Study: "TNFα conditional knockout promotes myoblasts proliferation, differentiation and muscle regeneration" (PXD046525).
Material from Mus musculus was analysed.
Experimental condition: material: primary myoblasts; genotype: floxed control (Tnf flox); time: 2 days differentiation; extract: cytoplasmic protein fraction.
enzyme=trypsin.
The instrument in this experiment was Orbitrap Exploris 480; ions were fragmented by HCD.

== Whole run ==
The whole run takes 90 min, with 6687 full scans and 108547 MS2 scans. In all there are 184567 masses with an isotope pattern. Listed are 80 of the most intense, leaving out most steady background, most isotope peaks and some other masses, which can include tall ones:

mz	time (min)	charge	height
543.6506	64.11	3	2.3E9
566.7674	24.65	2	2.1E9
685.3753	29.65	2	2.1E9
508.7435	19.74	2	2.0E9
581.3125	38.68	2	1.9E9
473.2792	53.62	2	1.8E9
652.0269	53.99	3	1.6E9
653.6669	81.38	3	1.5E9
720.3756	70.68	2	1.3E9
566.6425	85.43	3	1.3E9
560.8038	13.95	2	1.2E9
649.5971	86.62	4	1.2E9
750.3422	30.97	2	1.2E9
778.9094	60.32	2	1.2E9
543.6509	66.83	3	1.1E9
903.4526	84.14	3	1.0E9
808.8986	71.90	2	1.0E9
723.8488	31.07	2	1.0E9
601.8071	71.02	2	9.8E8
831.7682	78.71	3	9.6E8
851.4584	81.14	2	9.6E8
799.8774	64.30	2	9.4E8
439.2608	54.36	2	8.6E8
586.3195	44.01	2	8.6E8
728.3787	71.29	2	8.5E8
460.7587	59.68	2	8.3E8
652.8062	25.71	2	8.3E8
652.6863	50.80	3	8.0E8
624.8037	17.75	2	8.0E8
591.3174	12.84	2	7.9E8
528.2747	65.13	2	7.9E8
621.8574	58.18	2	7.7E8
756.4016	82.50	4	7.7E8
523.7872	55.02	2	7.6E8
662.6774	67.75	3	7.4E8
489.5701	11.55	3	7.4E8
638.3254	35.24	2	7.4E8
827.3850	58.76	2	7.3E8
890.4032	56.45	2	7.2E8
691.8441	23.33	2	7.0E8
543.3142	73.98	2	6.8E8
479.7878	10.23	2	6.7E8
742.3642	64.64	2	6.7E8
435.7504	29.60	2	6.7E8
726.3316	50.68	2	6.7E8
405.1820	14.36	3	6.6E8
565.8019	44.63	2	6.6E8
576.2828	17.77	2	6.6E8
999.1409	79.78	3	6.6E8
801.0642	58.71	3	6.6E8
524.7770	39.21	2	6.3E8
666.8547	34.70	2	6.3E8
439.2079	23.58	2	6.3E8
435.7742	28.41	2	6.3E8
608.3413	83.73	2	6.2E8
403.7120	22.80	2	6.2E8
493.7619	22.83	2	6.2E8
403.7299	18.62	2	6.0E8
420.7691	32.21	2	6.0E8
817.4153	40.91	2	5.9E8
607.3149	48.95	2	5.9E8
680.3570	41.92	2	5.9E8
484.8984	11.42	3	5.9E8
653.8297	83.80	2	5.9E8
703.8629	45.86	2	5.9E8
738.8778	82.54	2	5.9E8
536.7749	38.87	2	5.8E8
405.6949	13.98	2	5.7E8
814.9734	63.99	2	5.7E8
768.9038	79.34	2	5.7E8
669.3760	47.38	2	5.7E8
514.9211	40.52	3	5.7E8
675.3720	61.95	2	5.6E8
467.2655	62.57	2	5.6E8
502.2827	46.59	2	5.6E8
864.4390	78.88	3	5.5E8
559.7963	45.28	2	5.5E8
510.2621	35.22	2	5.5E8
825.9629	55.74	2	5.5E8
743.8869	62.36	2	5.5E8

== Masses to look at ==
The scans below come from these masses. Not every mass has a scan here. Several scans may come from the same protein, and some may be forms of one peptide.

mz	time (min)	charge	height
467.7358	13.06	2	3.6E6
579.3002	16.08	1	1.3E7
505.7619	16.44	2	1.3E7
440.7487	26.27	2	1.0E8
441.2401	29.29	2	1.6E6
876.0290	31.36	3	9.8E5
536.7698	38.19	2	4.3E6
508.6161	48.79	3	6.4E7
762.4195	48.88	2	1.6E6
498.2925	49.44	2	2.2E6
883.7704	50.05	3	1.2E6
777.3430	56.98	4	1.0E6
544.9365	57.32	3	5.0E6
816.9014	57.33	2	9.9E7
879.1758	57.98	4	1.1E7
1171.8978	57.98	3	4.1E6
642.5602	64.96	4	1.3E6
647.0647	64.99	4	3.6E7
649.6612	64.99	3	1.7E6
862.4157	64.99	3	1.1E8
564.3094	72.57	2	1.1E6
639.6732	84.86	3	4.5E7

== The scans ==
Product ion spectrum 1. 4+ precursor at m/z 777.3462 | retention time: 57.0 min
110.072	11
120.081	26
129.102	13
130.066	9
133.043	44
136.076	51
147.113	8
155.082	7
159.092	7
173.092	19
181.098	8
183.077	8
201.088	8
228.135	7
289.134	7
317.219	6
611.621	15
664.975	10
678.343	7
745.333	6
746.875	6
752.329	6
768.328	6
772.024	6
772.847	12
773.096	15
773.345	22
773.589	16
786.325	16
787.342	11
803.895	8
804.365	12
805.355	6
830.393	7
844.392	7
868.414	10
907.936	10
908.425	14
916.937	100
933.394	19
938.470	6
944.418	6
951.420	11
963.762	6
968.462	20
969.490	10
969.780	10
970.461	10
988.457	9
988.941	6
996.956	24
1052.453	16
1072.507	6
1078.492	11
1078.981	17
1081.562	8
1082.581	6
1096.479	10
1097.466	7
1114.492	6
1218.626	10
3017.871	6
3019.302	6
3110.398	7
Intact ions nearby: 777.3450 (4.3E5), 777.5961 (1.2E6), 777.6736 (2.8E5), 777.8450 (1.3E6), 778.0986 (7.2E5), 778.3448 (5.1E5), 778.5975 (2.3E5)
Peptide matches: no peptide assigned

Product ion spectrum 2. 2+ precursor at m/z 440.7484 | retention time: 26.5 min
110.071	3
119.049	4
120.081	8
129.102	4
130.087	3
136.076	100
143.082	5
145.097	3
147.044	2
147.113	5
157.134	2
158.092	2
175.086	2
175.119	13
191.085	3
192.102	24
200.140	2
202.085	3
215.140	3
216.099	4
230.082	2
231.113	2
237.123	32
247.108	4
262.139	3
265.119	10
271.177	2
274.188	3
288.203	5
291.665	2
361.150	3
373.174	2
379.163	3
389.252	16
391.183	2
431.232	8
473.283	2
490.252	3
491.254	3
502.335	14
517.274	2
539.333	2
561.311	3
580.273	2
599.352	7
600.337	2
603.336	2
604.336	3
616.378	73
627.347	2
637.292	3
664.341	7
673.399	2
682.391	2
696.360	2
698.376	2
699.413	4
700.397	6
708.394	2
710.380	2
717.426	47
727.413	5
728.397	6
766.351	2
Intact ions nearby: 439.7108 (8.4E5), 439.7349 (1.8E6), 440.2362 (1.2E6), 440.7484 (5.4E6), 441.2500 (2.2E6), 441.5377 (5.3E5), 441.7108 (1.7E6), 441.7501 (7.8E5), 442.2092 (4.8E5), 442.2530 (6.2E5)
Peptide matches:
#1 YTNLTLR: almost certain, 99%
Peak labels: 136.076 Y immonium, 158.092 y1-NH3, 175.119 y1, 215.140 internal LT, 216.099 internal TN, 237.123 a2, 247.108 b2-H2O, 265.119 b2, 271.177 y2-NH3, 288.203 y2, 361.150 b3-H2O, 379.163 b3, 389.252 y3, 502.335 y4, 599.352 y5-NH3, 616.378 y5, 699.413 y6-H2O, 700.397 y6-NH3, 717.426 y6

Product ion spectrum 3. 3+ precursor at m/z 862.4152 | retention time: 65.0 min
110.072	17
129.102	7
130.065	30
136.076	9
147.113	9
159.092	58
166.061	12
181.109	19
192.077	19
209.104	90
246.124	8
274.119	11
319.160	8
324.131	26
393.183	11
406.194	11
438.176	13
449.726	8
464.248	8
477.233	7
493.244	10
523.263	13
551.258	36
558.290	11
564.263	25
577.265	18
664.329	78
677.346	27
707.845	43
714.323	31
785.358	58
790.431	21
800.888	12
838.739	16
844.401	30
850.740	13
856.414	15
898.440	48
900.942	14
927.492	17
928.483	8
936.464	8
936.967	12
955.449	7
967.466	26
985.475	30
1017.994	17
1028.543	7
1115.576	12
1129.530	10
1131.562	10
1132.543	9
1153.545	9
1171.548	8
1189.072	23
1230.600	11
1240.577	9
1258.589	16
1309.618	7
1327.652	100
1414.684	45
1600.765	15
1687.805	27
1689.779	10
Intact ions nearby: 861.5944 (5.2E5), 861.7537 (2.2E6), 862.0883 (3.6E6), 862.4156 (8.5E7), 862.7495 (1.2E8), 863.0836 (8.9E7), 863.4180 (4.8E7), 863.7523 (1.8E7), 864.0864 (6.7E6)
Peptide matches:
#1 AHDGGIYAISWSPDSTHLLSASGDK: almost certain, 99%
Peak labels: 110.072 H immonium, 129.102 y1-H2O, 136.076 Y immonium, 147.113 y1, 159.092 W immonium, 181.109 a2, 209.104 b2, 274.119 y6-NH3^2, 319.160 y3, 324.131 b3, 393.183 b8^2, 406.194 y4, 438.176 b5, 449.726 b9^2, 464.248 y9^2, 477.233 y5, 493.244 b10^2, 523.263 a6, 551.258 b6, 558.290 y11^2, 564.263 y6, 664.329 y13^2, 677.346 y7, 707.845 y14^2, 714.323 b7, 785.358 b8, 790.431 y8, 800.888 y15^2, 838.739 y24^3, 844.401 y16^2, 856.414 parent-H2O^3, 898.440 b9, 900.942 y17^2, 927.492 y9, 936.464 y18^2, 936.967 y18^2 iso1, 967.466 b10-H2O, 985.475 b10, 1017.994 y19^2, 1028.543 y10, 1115.576 y11, 1131.562 y22^2, 1153.545 b11-H2O, 1171.548 b11, 1189.072 y23^2, 1230.600 y12, 1240.577 b12-H2O, 1258.589 b12, 1327.652 y13, 1414.684 y14, 1600.765 y15, 1687.805 y16

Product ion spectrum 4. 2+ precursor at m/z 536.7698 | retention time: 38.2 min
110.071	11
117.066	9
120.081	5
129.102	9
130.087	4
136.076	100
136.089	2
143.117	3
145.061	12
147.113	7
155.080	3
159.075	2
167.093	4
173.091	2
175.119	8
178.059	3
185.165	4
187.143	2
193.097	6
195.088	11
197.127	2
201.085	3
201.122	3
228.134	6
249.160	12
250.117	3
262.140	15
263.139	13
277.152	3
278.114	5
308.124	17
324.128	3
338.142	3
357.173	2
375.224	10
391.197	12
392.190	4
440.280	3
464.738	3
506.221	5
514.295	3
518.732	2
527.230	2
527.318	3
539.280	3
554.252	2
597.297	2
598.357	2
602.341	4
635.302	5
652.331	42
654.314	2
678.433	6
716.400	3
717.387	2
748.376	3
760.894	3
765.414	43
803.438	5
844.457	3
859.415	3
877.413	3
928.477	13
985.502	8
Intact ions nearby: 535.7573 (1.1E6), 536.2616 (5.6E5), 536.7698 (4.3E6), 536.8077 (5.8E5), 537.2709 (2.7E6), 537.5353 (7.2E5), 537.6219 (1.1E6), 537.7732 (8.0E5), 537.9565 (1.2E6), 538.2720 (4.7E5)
Peptide matches:
#1 SGYINYLDK: almost certain, 99%
Peak labels: 117.066 a2, 129.102 y1-H2O, 130.087 y1-NH3, 136.076 Y immonium, 145.061 b2, 147.113 y1, 228.134 internal IN, 249.160 internal YI-CO, 250.117 internal NY-CO, 262.140 y2, 277.152 internal YI, 278.114 internal NY, 308.124 b3, 375.224 y3, 391.197 internal YIN, 464.738 y7^2, 635.302 y5-NH3, 652.331 y5, 765.414 y6, 928.477 y7, 985.502 y8

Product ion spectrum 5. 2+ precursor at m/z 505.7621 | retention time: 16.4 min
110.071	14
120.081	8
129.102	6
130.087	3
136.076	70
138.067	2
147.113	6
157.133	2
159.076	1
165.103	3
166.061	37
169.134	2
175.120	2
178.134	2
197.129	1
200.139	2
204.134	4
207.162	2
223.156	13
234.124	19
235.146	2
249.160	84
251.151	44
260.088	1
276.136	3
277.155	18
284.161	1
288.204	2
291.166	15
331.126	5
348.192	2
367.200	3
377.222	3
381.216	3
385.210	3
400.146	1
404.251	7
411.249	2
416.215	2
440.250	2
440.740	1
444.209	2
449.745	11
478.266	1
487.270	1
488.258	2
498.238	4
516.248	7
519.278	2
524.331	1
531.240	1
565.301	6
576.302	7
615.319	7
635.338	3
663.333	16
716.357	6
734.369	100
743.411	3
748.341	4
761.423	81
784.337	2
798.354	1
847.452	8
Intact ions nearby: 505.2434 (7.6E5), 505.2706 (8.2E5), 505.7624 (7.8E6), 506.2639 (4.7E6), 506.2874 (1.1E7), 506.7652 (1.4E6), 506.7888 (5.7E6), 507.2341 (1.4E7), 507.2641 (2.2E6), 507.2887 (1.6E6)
Peptide matches:
#1 YIASGDISGK: almost certain, 99%
Peak labels: 129.102 y1-H2O, 130.087 y1-NH3, 136.076 Y immonium, 147.113 y1, 159.076 internal AS, 204.134 y2, 249.160 a2, 260.088 internal SGD, 277.155 b2, 291.166 y3, 331.126 internal ASGD, 348.192 b3, 404.251 y4, 519.278 y5, 576.302 y6, 663.333 y7, 716.357 y8-H2O, 734.369 y8, 847.452 y9

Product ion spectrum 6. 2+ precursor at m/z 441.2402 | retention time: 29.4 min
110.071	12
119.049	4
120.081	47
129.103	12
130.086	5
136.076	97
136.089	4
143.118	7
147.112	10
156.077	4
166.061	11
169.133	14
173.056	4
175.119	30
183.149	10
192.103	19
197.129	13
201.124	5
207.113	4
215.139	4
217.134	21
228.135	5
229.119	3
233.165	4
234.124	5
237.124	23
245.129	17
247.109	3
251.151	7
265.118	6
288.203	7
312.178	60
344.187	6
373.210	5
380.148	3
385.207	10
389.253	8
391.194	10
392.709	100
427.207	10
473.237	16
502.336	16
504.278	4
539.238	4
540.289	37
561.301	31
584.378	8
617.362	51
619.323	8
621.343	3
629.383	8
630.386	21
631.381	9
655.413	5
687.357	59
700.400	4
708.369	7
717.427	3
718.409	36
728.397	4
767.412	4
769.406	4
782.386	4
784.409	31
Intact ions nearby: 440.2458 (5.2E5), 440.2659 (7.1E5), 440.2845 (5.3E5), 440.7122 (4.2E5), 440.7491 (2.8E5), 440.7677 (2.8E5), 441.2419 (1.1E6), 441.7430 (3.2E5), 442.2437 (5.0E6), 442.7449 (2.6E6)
Against scan 2, this peptide measures about 0.98 Da heavier. Shared peaks include that scan's b2, y1, y2, y3 and y4. Shifted by that mass: that scan's b3 to 380.148, y5 to 617.362, y6 to 718.409.
Peptide matches:
#1 YTN[Deamidated]LTLR: almost certain, 99%
Peak labels: 136.076 Y immonium, 175.119 y1, 237.124 a2, 247.109 b2-H2O, 265.118 b2, 288.203 y2, 380.148 b3, 389.253 y3, 502.336 y4, 617.362 y5, 700.400 y6-H2O, 718.409 y6

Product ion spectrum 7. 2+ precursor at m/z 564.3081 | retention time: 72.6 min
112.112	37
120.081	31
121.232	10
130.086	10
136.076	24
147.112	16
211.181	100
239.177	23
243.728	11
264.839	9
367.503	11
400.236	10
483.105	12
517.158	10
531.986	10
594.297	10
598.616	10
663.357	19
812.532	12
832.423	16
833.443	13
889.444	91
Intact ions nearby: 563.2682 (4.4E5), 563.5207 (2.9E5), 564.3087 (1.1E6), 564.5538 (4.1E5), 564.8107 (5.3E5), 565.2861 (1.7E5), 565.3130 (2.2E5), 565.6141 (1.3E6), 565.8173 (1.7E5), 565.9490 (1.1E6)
Peptide matches:
#1 YIMVRGFNK: about even, 40%
Peak labels: 120.081 F immonium, 130.086 y1-NH3, 136.076 Y immonium, 147.112 y1, 663.357 b5

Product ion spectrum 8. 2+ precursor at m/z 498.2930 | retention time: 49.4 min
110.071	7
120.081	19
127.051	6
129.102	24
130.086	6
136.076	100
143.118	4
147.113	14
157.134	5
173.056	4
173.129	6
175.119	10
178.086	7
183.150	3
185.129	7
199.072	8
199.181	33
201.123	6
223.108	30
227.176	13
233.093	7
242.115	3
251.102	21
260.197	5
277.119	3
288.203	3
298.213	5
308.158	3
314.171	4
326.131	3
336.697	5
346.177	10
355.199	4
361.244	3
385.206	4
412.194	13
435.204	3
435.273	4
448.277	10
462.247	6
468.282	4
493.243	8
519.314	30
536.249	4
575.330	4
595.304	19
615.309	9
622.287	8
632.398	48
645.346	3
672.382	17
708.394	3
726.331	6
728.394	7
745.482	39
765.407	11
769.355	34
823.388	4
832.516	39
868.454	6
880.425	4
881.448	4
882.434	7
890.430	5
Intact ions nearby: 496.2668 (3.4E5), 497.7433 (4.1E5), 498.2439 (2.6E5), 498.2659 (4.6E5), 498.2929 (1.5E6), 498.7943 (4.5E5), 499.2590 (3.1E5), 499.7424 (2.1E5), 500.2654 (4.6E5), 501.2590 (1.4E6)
Peptide matches:
#1 YSILASTLK: almost certain, 99%
Peak labels: 129.102 y1-H2O, 130.086 y1-NH3, 136.076 Y immonium, 147.113 y1, 157.134 internal LA-CO, 173.129 internal SI-CO, 185.129 internal LA, 199.181 internal IL-CO, 201.123 internal SI, 223.108 a2, 227.176 internal IL, 233.093 b2-H2O, 251.102 b2, 260.197 y2, 298.213 internal ILA, 346.177 b3-H2O, 361.244 y3, 448.277 y4, 519.314 y5, 632.398 y6, 745.482 y7, 832.516 y8

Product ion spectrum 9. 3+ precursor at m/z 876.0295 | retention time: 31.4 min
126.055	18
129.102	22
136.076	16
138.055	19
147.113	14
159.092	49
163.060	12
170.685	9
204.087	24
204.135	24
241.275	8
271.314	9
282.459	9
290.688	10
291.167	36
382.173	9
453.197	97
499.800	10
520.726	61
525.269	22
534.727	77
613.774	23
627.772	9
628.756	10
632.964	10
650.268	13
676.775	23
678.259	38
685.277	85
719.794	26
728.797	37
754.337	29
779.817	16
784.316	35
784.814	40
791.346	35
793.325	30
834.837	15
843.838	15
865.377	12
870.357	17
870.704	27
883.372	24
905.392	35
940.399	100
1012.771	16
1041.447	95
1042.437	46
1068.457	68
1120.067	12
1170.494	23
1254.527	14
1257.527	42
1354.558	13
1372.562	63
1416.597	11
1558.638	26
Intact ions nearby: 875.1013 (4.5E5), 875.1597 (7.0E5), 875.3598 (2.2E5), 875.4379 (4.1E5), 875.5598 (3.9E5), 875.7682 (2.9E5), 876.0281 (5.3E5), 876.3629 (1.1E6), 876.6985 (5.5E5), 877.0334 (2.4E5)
Peptide matches:
#1 SGSHDGHINYWDSETGENDSFSGK: almost certain, 99%
Peak labels: 129.102 y1-H2O, 136.076 Y immonium, 147.113 y1, 159.092 W immonium, 204.135 y2, 291.167 y3, 453.197 b9^2, 525.269 y5, 534.727 b10^2, 627.772 b11^2, 650.268 a7, 676.775 b12-NH3^2, 678.259 b7, 685.277 b12^2, 719.794 b13-H2O^2, 728.797 b13^2, 754.337 y7, 779.817 y14^2, 784.316 b14-H2O^2, 784.814 b14-NH3^2, 791.346 b8, 793.325 b14^2, 834.837 b15-H2O^2, 843.838 b15^2, 865.377 y8-H2O, 870.357 parent-NH3^3, 883.372 y8, 905.392 b9, 940.399 y9, 1041.447 y10, 1068.457 b10, 1170.494 y11, 1254.527 b11, 1257.527 y12, 1354.558 y13-H2O, 1372.562 y13, 1558.638 y14

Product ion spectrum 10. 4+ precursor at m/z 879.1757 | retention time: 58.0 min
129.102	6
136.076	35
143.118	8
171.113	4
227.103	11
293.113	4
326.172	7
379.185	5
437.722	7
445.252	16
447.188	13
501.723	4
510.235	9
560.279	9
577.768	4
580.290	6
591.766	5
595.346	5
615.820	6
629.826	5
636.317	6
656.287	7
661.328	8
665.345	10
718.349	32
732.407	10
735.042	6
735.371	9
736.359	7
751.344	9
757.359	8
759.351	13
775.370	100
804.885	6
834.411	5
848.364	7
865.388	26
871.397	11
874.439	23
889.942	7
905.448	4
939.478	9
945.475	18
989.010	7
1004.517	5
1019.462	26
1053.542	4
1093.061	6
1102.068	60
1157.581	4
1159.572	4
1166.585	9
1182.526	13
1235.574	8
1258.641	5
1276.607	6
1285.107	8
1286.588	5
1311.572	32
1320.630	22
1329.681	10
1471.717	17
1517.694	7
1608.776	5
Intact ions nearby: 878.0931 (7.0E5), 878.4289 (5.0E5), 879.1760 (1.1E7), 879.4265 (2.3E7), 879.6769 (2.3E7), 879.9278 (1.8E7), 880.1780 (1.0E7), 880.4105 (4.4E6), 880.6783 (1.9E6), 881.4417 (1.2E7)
Peptide matches:
#1 KC[Carbamidomethyl]FSIDNPGYEPEVVAVHPGGDTVAVGGTDGNVR: almost certain, 99%
Peak labels: 136.076 Y immonium, 143.118 internal VA-CO, 171.113 internal VA, 227.103 internal EP, 293.113 internal YE, 326.172 internal PEV, 379.185 y8-H2O^2, 437.722 y9^2, 445.252 y4, 447.188 internal PGYE, 501.723 b9-NH3^2, 510.235 b9^2, 560.279 y5, 591.766 b10^2, 595.346 internal PEVVAV, 636.317 b5, 656.287 b11^2, 661.328 y6, 718.349 y7, 735.042 y23^3, 735.371 y23^3 iso1, 736.359 y16^2, 751.344 b6, 757.359 y8-H2O, 775.370 y8, 804.885 y17^2, 848.364 b7-NH3, 865.388 b7, 874.439 y9, 889.942 y19^2, 939.478 y20^2, 945.475 y10, 989.010 y21^2, 1019.462 b9, 1053.542 y22^2, 1093.061 y23-H2O^2, 1102.068 y23^2, 1157.581 y24-H2O^2, 1166.585 y24^2, 1182.526 b10, 1235.574 b23^2, 1285.107 b24^2, 1311.572 b11, 1320.630 b25^2, 1471.717 y16, 1608.776 y17

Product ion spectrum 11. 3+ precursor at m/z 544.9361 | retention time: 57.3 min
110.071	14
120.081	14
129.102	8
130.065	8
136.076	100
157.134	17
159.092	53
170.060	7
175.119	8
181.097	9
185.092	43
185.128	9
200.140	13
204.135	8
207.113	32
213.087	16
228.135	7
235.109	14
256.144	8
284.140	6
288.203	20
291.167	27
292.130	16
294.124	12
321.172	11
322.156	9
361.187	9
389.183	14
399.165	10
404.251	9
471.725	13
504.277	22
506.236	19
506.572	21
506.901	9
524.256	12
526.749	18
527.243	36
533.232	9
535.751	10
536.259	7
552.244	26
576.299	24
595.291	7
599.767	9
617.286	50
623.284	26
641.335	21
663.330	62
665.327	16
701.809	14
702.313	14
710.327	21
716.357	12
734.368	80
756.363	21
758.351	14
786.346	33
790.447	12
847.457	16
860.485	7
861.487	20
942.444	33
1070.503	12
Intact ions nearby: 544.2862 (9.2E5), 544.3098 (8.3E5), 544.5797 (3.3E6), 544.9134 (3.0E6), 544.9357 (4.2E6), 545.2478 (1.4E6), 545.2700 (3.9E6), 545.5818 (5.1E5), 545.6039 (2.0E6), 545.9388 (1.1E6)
Relative to scan 5, this peptide measures about 622.28 Da heavier. Shared peaks include scan 5's y2, y3, y4, y6, y7, y8 and y9.
Peptide matches:
#1 YAPSGFYIASGDISGK: almost certain, 99%
Peak labels: 120.081 F immonium, 129.102 y1-H2O, 136.076 Y immonium, 204.135 y2, 207.113 a2, 235.109 b2, 291.167 y3, 292.130 internal SGF, 389.183 internal PSGF, 404.251 y4, 552.244 internal PSGFY, 576.299 y6, 595.291 a6, 623.284 b6, 663.330 y7, 665.327 internal PSGFYI, 716.357 y8-H2O, 734.368 y8, 758.351 a7, 786.346 b7, 847.457 y9
Likely co-fragmented peptide: DPWYQWDHSELR, 3+, precursor 544.58. Ions: 175.119 y1, 213.087 b2, 288.203 y2, 399.165 b3, 504.277 y4, 641.335 y5, 756.363 y6, 942.444 y7, 1070.503 y8

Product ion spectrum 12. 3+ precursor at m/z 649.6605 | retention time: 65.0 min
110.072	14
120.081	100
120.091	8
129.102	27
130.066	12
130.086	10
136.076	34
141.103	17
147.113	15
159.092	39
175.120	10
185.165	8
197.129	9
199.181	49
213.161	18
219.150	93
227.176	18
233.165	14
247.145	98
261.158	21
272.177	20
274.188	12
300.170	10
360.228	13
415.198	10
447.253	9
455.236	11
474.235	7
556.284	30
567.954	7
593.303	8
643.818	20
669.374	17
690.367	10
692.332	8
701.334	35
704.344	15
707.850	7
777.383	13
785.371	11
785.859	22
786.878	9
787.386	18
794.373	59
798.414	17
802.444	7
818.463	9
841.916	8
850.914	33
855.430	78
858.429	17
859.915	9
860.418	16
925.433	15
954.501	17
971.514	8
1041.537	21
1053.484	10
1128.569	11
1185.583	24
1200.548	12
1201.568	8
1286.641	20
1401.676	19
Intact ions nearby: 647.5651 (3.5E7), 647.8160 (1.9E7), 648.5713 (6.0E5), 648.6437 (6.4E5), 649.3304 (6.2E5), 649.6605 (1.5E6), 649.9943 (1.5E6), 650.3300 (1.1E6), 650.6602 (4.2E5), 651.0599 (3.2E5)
Peptide matches:
#1 VFLWDTGSSVGEITGHNK: almost certain, 99%
Peak labels: 110.072 H immonium, 120.081 F immonium, 129.102 y1-H2O, 130.086 y1-NH3, 147.113 y1, 159.092 W immonium, 219.150 a2, 247.145 b2, 261.158 y2, 272.177 internal LW-CO, 300.170 internal LW, 360.228 b3, 415.198 internal LWD, 455.236 y4, 556.284 y5, 593.303 y12^2, 643.818 y13^2, 669.374 y6, 692.332 y14-H2O^2, 701.334 y14^2, 785.371 y15-H2O^2, 785.859 y15-NH3^2, 794.373 y15^2, 798.414 y7, 841.916 y16-H2O^2, 850.914 y16^2, 855.430 y8, 954.501 y9, 1041.537 y10, 1128.569 y11, 1185.583 y12, 1286.641 y13, 1401.676 y14

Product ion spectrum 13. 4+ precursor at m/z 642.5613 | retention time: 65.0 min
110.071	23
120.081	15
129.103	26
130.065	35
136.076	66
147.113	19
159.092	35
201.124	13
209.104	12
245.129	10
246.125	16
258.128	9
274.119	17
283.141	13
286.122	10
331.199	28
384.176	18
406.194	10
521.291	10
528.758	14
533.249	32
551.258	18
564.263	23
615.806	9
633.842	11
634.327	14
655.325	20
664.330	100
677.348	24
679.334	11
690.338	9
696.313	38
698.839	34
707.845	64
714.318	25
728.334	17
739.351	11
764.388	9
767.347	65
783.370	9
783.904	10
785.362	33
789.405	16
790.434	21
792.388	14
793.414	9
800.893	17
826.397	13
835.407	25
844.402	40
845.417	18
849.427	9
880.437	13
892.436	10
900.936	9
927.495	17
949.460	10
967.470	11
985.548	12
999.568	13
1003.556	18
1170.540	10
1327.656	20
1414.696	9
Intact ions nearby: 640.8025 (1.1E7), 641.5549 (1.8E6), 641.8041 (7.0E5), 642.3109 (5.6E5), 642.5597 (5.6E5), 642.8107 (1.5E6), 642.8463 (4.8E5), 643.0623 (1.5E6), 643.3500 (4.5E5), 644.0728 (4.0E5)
Peptide matches: not identified

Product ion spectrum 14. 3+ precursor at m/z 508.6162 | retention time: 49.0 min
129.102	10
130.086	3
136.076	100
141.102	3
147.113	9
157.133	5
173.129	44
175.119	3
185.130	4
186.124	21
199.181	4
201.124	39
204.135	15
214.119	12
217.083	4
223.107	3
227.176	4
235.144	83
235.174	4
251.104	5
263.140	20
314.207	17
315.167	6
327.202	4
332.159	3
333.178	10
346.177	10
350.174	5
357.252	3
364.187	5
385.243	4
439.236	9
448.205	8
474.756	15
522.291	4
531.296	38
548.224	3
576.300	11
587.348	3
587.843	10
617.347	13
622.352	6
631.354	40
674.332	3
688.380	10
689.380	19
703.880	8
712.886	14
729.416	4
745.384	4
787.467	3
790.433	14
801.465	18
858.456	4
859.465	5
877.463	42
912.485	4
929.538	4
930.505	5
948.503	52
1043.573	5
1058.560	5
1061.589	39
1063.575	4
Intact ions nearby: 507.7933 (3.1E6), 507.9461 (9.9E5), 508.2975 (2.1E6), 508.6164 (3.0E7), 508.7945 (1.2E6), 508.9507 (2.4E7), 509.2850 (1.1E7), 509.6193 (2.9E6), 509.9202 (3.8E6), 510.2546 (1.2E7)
Peptide matches:
#1 VYSILASTLKDEGK: almost certain, 99%
Peak labels: 129.102 y1-H2O, 130.086 y1-NH3, 136.076 Y immonium, 147.113 y1, 157.133 internal LA-CO, 173.129 internal SI-CO, 185.130 internal LA, 186.124 y2-H2O, 199.181 internal IL-CO, 201.124 internal SI, 204.135 y2, 223.107 internal YS-CO, 227.176 internal IL, 235.144 a2, 251.104 internal YS, 263.140 b2, 314.207 internal SIL, 315.167 y3-H2O, 332.159 b3-H2O, 333.178 y3, 346.177 internal YSI-H2O, 350.174 b3, 364.187 internal YSI, 385.243 internal SILA, 439.236 y8^2, 448.205 y4, 474.756 y9^2, 522.291 y10-H2O^2, 531.296 y10^2, 576.300 y5, 587.843 y11^2, 622.352 y12-H2O^2, 631.354 y12^2, 689.380 y6, 703.880 y13-H2O^2, 712.886 y13^2, 790.433 y7, 877.463 y8, 948.503 y9, 1043.573 y10-H2O, 1061.589 y10
Likely co-fragmented peptide: NVIAPLMTR, 2+, precursor 507.79. Ions: 175.119 y1, 214.119 b2, 327.202 b3, 617.347 y5, 688.380 y6, 801.465 y7

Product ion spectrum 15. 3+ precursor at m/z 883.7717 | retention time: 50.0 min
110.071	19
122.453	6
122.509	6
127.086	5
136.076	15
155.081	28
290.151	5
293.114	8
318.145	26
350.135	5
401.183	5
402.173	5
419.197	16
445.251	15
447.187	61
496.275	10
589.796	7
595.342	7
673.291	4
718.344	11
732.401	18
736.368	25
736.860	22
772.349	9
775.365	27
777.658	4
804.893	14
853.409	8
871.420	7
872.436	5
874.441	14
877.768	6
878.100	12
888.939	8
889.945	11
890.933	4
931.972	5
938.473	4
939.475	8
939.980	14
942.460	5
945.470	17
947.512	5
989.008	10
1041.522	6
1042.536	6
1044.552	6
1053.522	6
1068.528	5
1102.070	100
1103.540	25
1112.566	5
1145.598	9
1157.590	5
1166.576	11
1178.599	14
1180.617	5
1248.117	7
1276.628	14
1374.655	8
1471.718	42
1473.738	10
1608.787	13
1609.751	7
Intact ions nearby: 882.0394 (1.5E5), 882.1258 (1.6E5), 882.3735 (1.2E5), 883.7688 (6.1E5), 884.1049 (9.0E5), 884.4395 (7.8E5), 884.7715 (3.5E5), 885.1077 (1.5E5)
Compared with scan 10, this peptide measures about 864.38 Da lighter. Shared peaks include scan 10's y17, y17^2, y19^2, y20^2, y21^2, y22^2, y23^2 and y24^2. Shifted by that mass: that scan's b9 to 155.081 (b2 here), b10 to 318.145 (b3 here), b11 to 447.187 (b4 here).
Peptide matches:
#1 PGYEPEVVAVHPGGDTVAVGGTDGNVR: almost certain, 99%
Peak labels: 110.071 H immonium, 127.086 a2, 136.076 Y immonium, 155.081 b2, 290.151 a3, 293.114 internal YE, 318.145 b3, 350.135 internal GYE, 445.251 y4, 447.187 b4, 496.275 internal PEVVA, 589.796 b11^2, 595.342 internal PEVVAV, 673.291 b6, 718.344 y7, 736.368 y16^2, 772.349 b7, 775.365 y8, 804.893 y17^2, 853.409 b8-H2O, 871.420 b8, 874.441 y9, 877.768 parent-H2O^3, 878.100 parent-NH3^3, 889.945 y19^2, 939.475 y20^2, 939.980 y20^2 iso1, 942.460 b9, 945.470 y10, 989.008 y21^2, 1041.522 b10, 1044.552 y11, 1053.522 y22^2, 1102.070 y23^2, 1145.598 y12, 1157.590 y24-H2O^2, 1166.576 y24^2, 1178.599 b11, 1248.117 y25^2, 1276.628 y26^2, 1374.655 y15, 1471.718 y16, 1608.787 y17

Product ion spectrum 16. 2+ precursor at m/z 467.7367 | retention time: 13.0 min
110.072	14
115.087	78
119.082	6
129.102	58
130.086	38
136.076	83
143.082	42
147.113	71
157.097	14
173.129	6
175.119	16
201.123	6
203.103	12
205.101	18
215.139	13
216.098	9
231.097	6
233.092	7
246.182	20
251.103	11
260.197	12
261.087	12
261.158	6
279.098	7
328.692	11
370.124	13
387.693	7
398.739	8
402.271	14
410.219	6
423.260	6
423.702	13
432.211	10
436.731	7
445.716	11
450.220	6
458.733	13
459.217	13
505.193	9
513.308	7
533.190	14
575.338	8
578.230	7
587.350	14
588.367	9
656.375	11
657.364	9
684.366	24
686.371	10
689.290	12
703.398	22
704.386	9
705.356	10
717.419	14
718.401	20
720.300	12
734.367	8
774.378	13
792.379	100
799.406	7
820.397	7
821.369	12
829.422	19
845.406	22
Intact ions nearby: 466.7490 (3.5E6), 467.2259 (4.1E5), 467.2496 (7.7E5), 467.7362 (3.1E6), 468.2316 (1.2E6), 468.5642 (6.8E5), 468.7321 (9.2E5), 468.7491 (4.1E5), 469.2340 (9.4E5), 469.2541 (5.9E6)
Peptide matches:
#1 DYS[Dehydrated]GQGVVK: more likely than not, 65%
#2 D[Dehydrated]YSGQGVVK: less likely, 25%
Peak labels for the first candidate: 129.102 y1-H2O, 130.086 y1-NH3, 136.076 Y immonium, 147.113 y1, 246.182 y2, 251.103 a2, 261.087 b2-H2O, 279.098 b2, 328.692 y7^2, 402.271 y4, 410.219 y8^2, 458.733 parent-H2O^2, 459.217 parent-NH3^2, 513.308 y5-NH3, 587.350 y6, 656.375 y7, 689.290 b7

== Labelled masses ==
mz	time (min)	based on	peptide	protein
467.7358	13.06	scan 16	DYS[Dehydrated]GQGVVK (site uncertain)	Wdr1
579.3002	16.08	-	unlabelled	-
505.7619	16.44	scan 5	YIASGDISGK	Wdr1
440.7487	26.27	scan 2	YTNLTLR	Wdr1
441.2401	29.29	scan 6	YTN[Deamidated]LTLR	Wdr1
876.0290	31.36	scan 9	SGSHDGHINYWDSETGENDSFSGK	Wdr1
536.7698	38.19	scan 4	SGYINYLDK	Wdr1
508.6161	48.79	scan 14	VYSILASTLKDEGK	Wdr1
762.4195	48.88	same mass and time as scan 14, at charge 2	VYSILASTLKDEGK	Wdr1
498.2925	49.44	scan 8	YSILASTLK	Wdr1
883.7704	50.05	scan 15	PGYEPEVVAVHPGGDTVAVGGTDGNVR	Wdr1
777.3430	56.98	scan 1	unlabelled	-
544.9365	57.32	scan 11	YAPSGFYIASGDISGK	Wdr1
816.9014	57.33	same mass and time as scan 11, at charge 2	YAPSGFYIASGDISGK	Wdr1
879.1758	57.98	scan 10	KC[Carbamidomethyl]FSIDNPGYEPEVVAVHPGGDTVAVGGTDGNVR	Wdr1
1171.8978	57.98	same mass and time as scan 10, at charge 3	KC[Carbamidomethyl]FSIDNPGYEPEVVAVHPGGDTVAVGGTDGNVR	Wdr1
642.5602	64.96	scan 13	unlabelled	-
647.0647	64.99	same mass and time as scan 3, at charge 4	AHDGGIYAISWSPDSTHLLSASGDK	Wdr1
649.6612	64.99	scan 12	VFLWDTGSSVGEITGHNK	Wdr1
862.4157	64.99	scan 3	AHDGGIYAISWSPDSTHLLSASGDK	Wdr1
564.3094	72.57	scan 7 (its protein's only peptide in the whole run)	YIMVRGFNK (only a guess)	Catspere, if the peptide is right (rests on one peptide)
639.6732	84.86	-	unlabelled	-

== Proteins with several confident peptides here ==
- Scans 2, 3, 4, 5, 6, 8, 9, 10, 11, 12, 14, 15 and 16: 12 peptides of WD repeat-containing protein 1 (Wdr1, O88342). These scans cover residues 66-81, 130-147, 232-256, 298-306, 339-362, 390-405 and 437-484 of its 606 residues.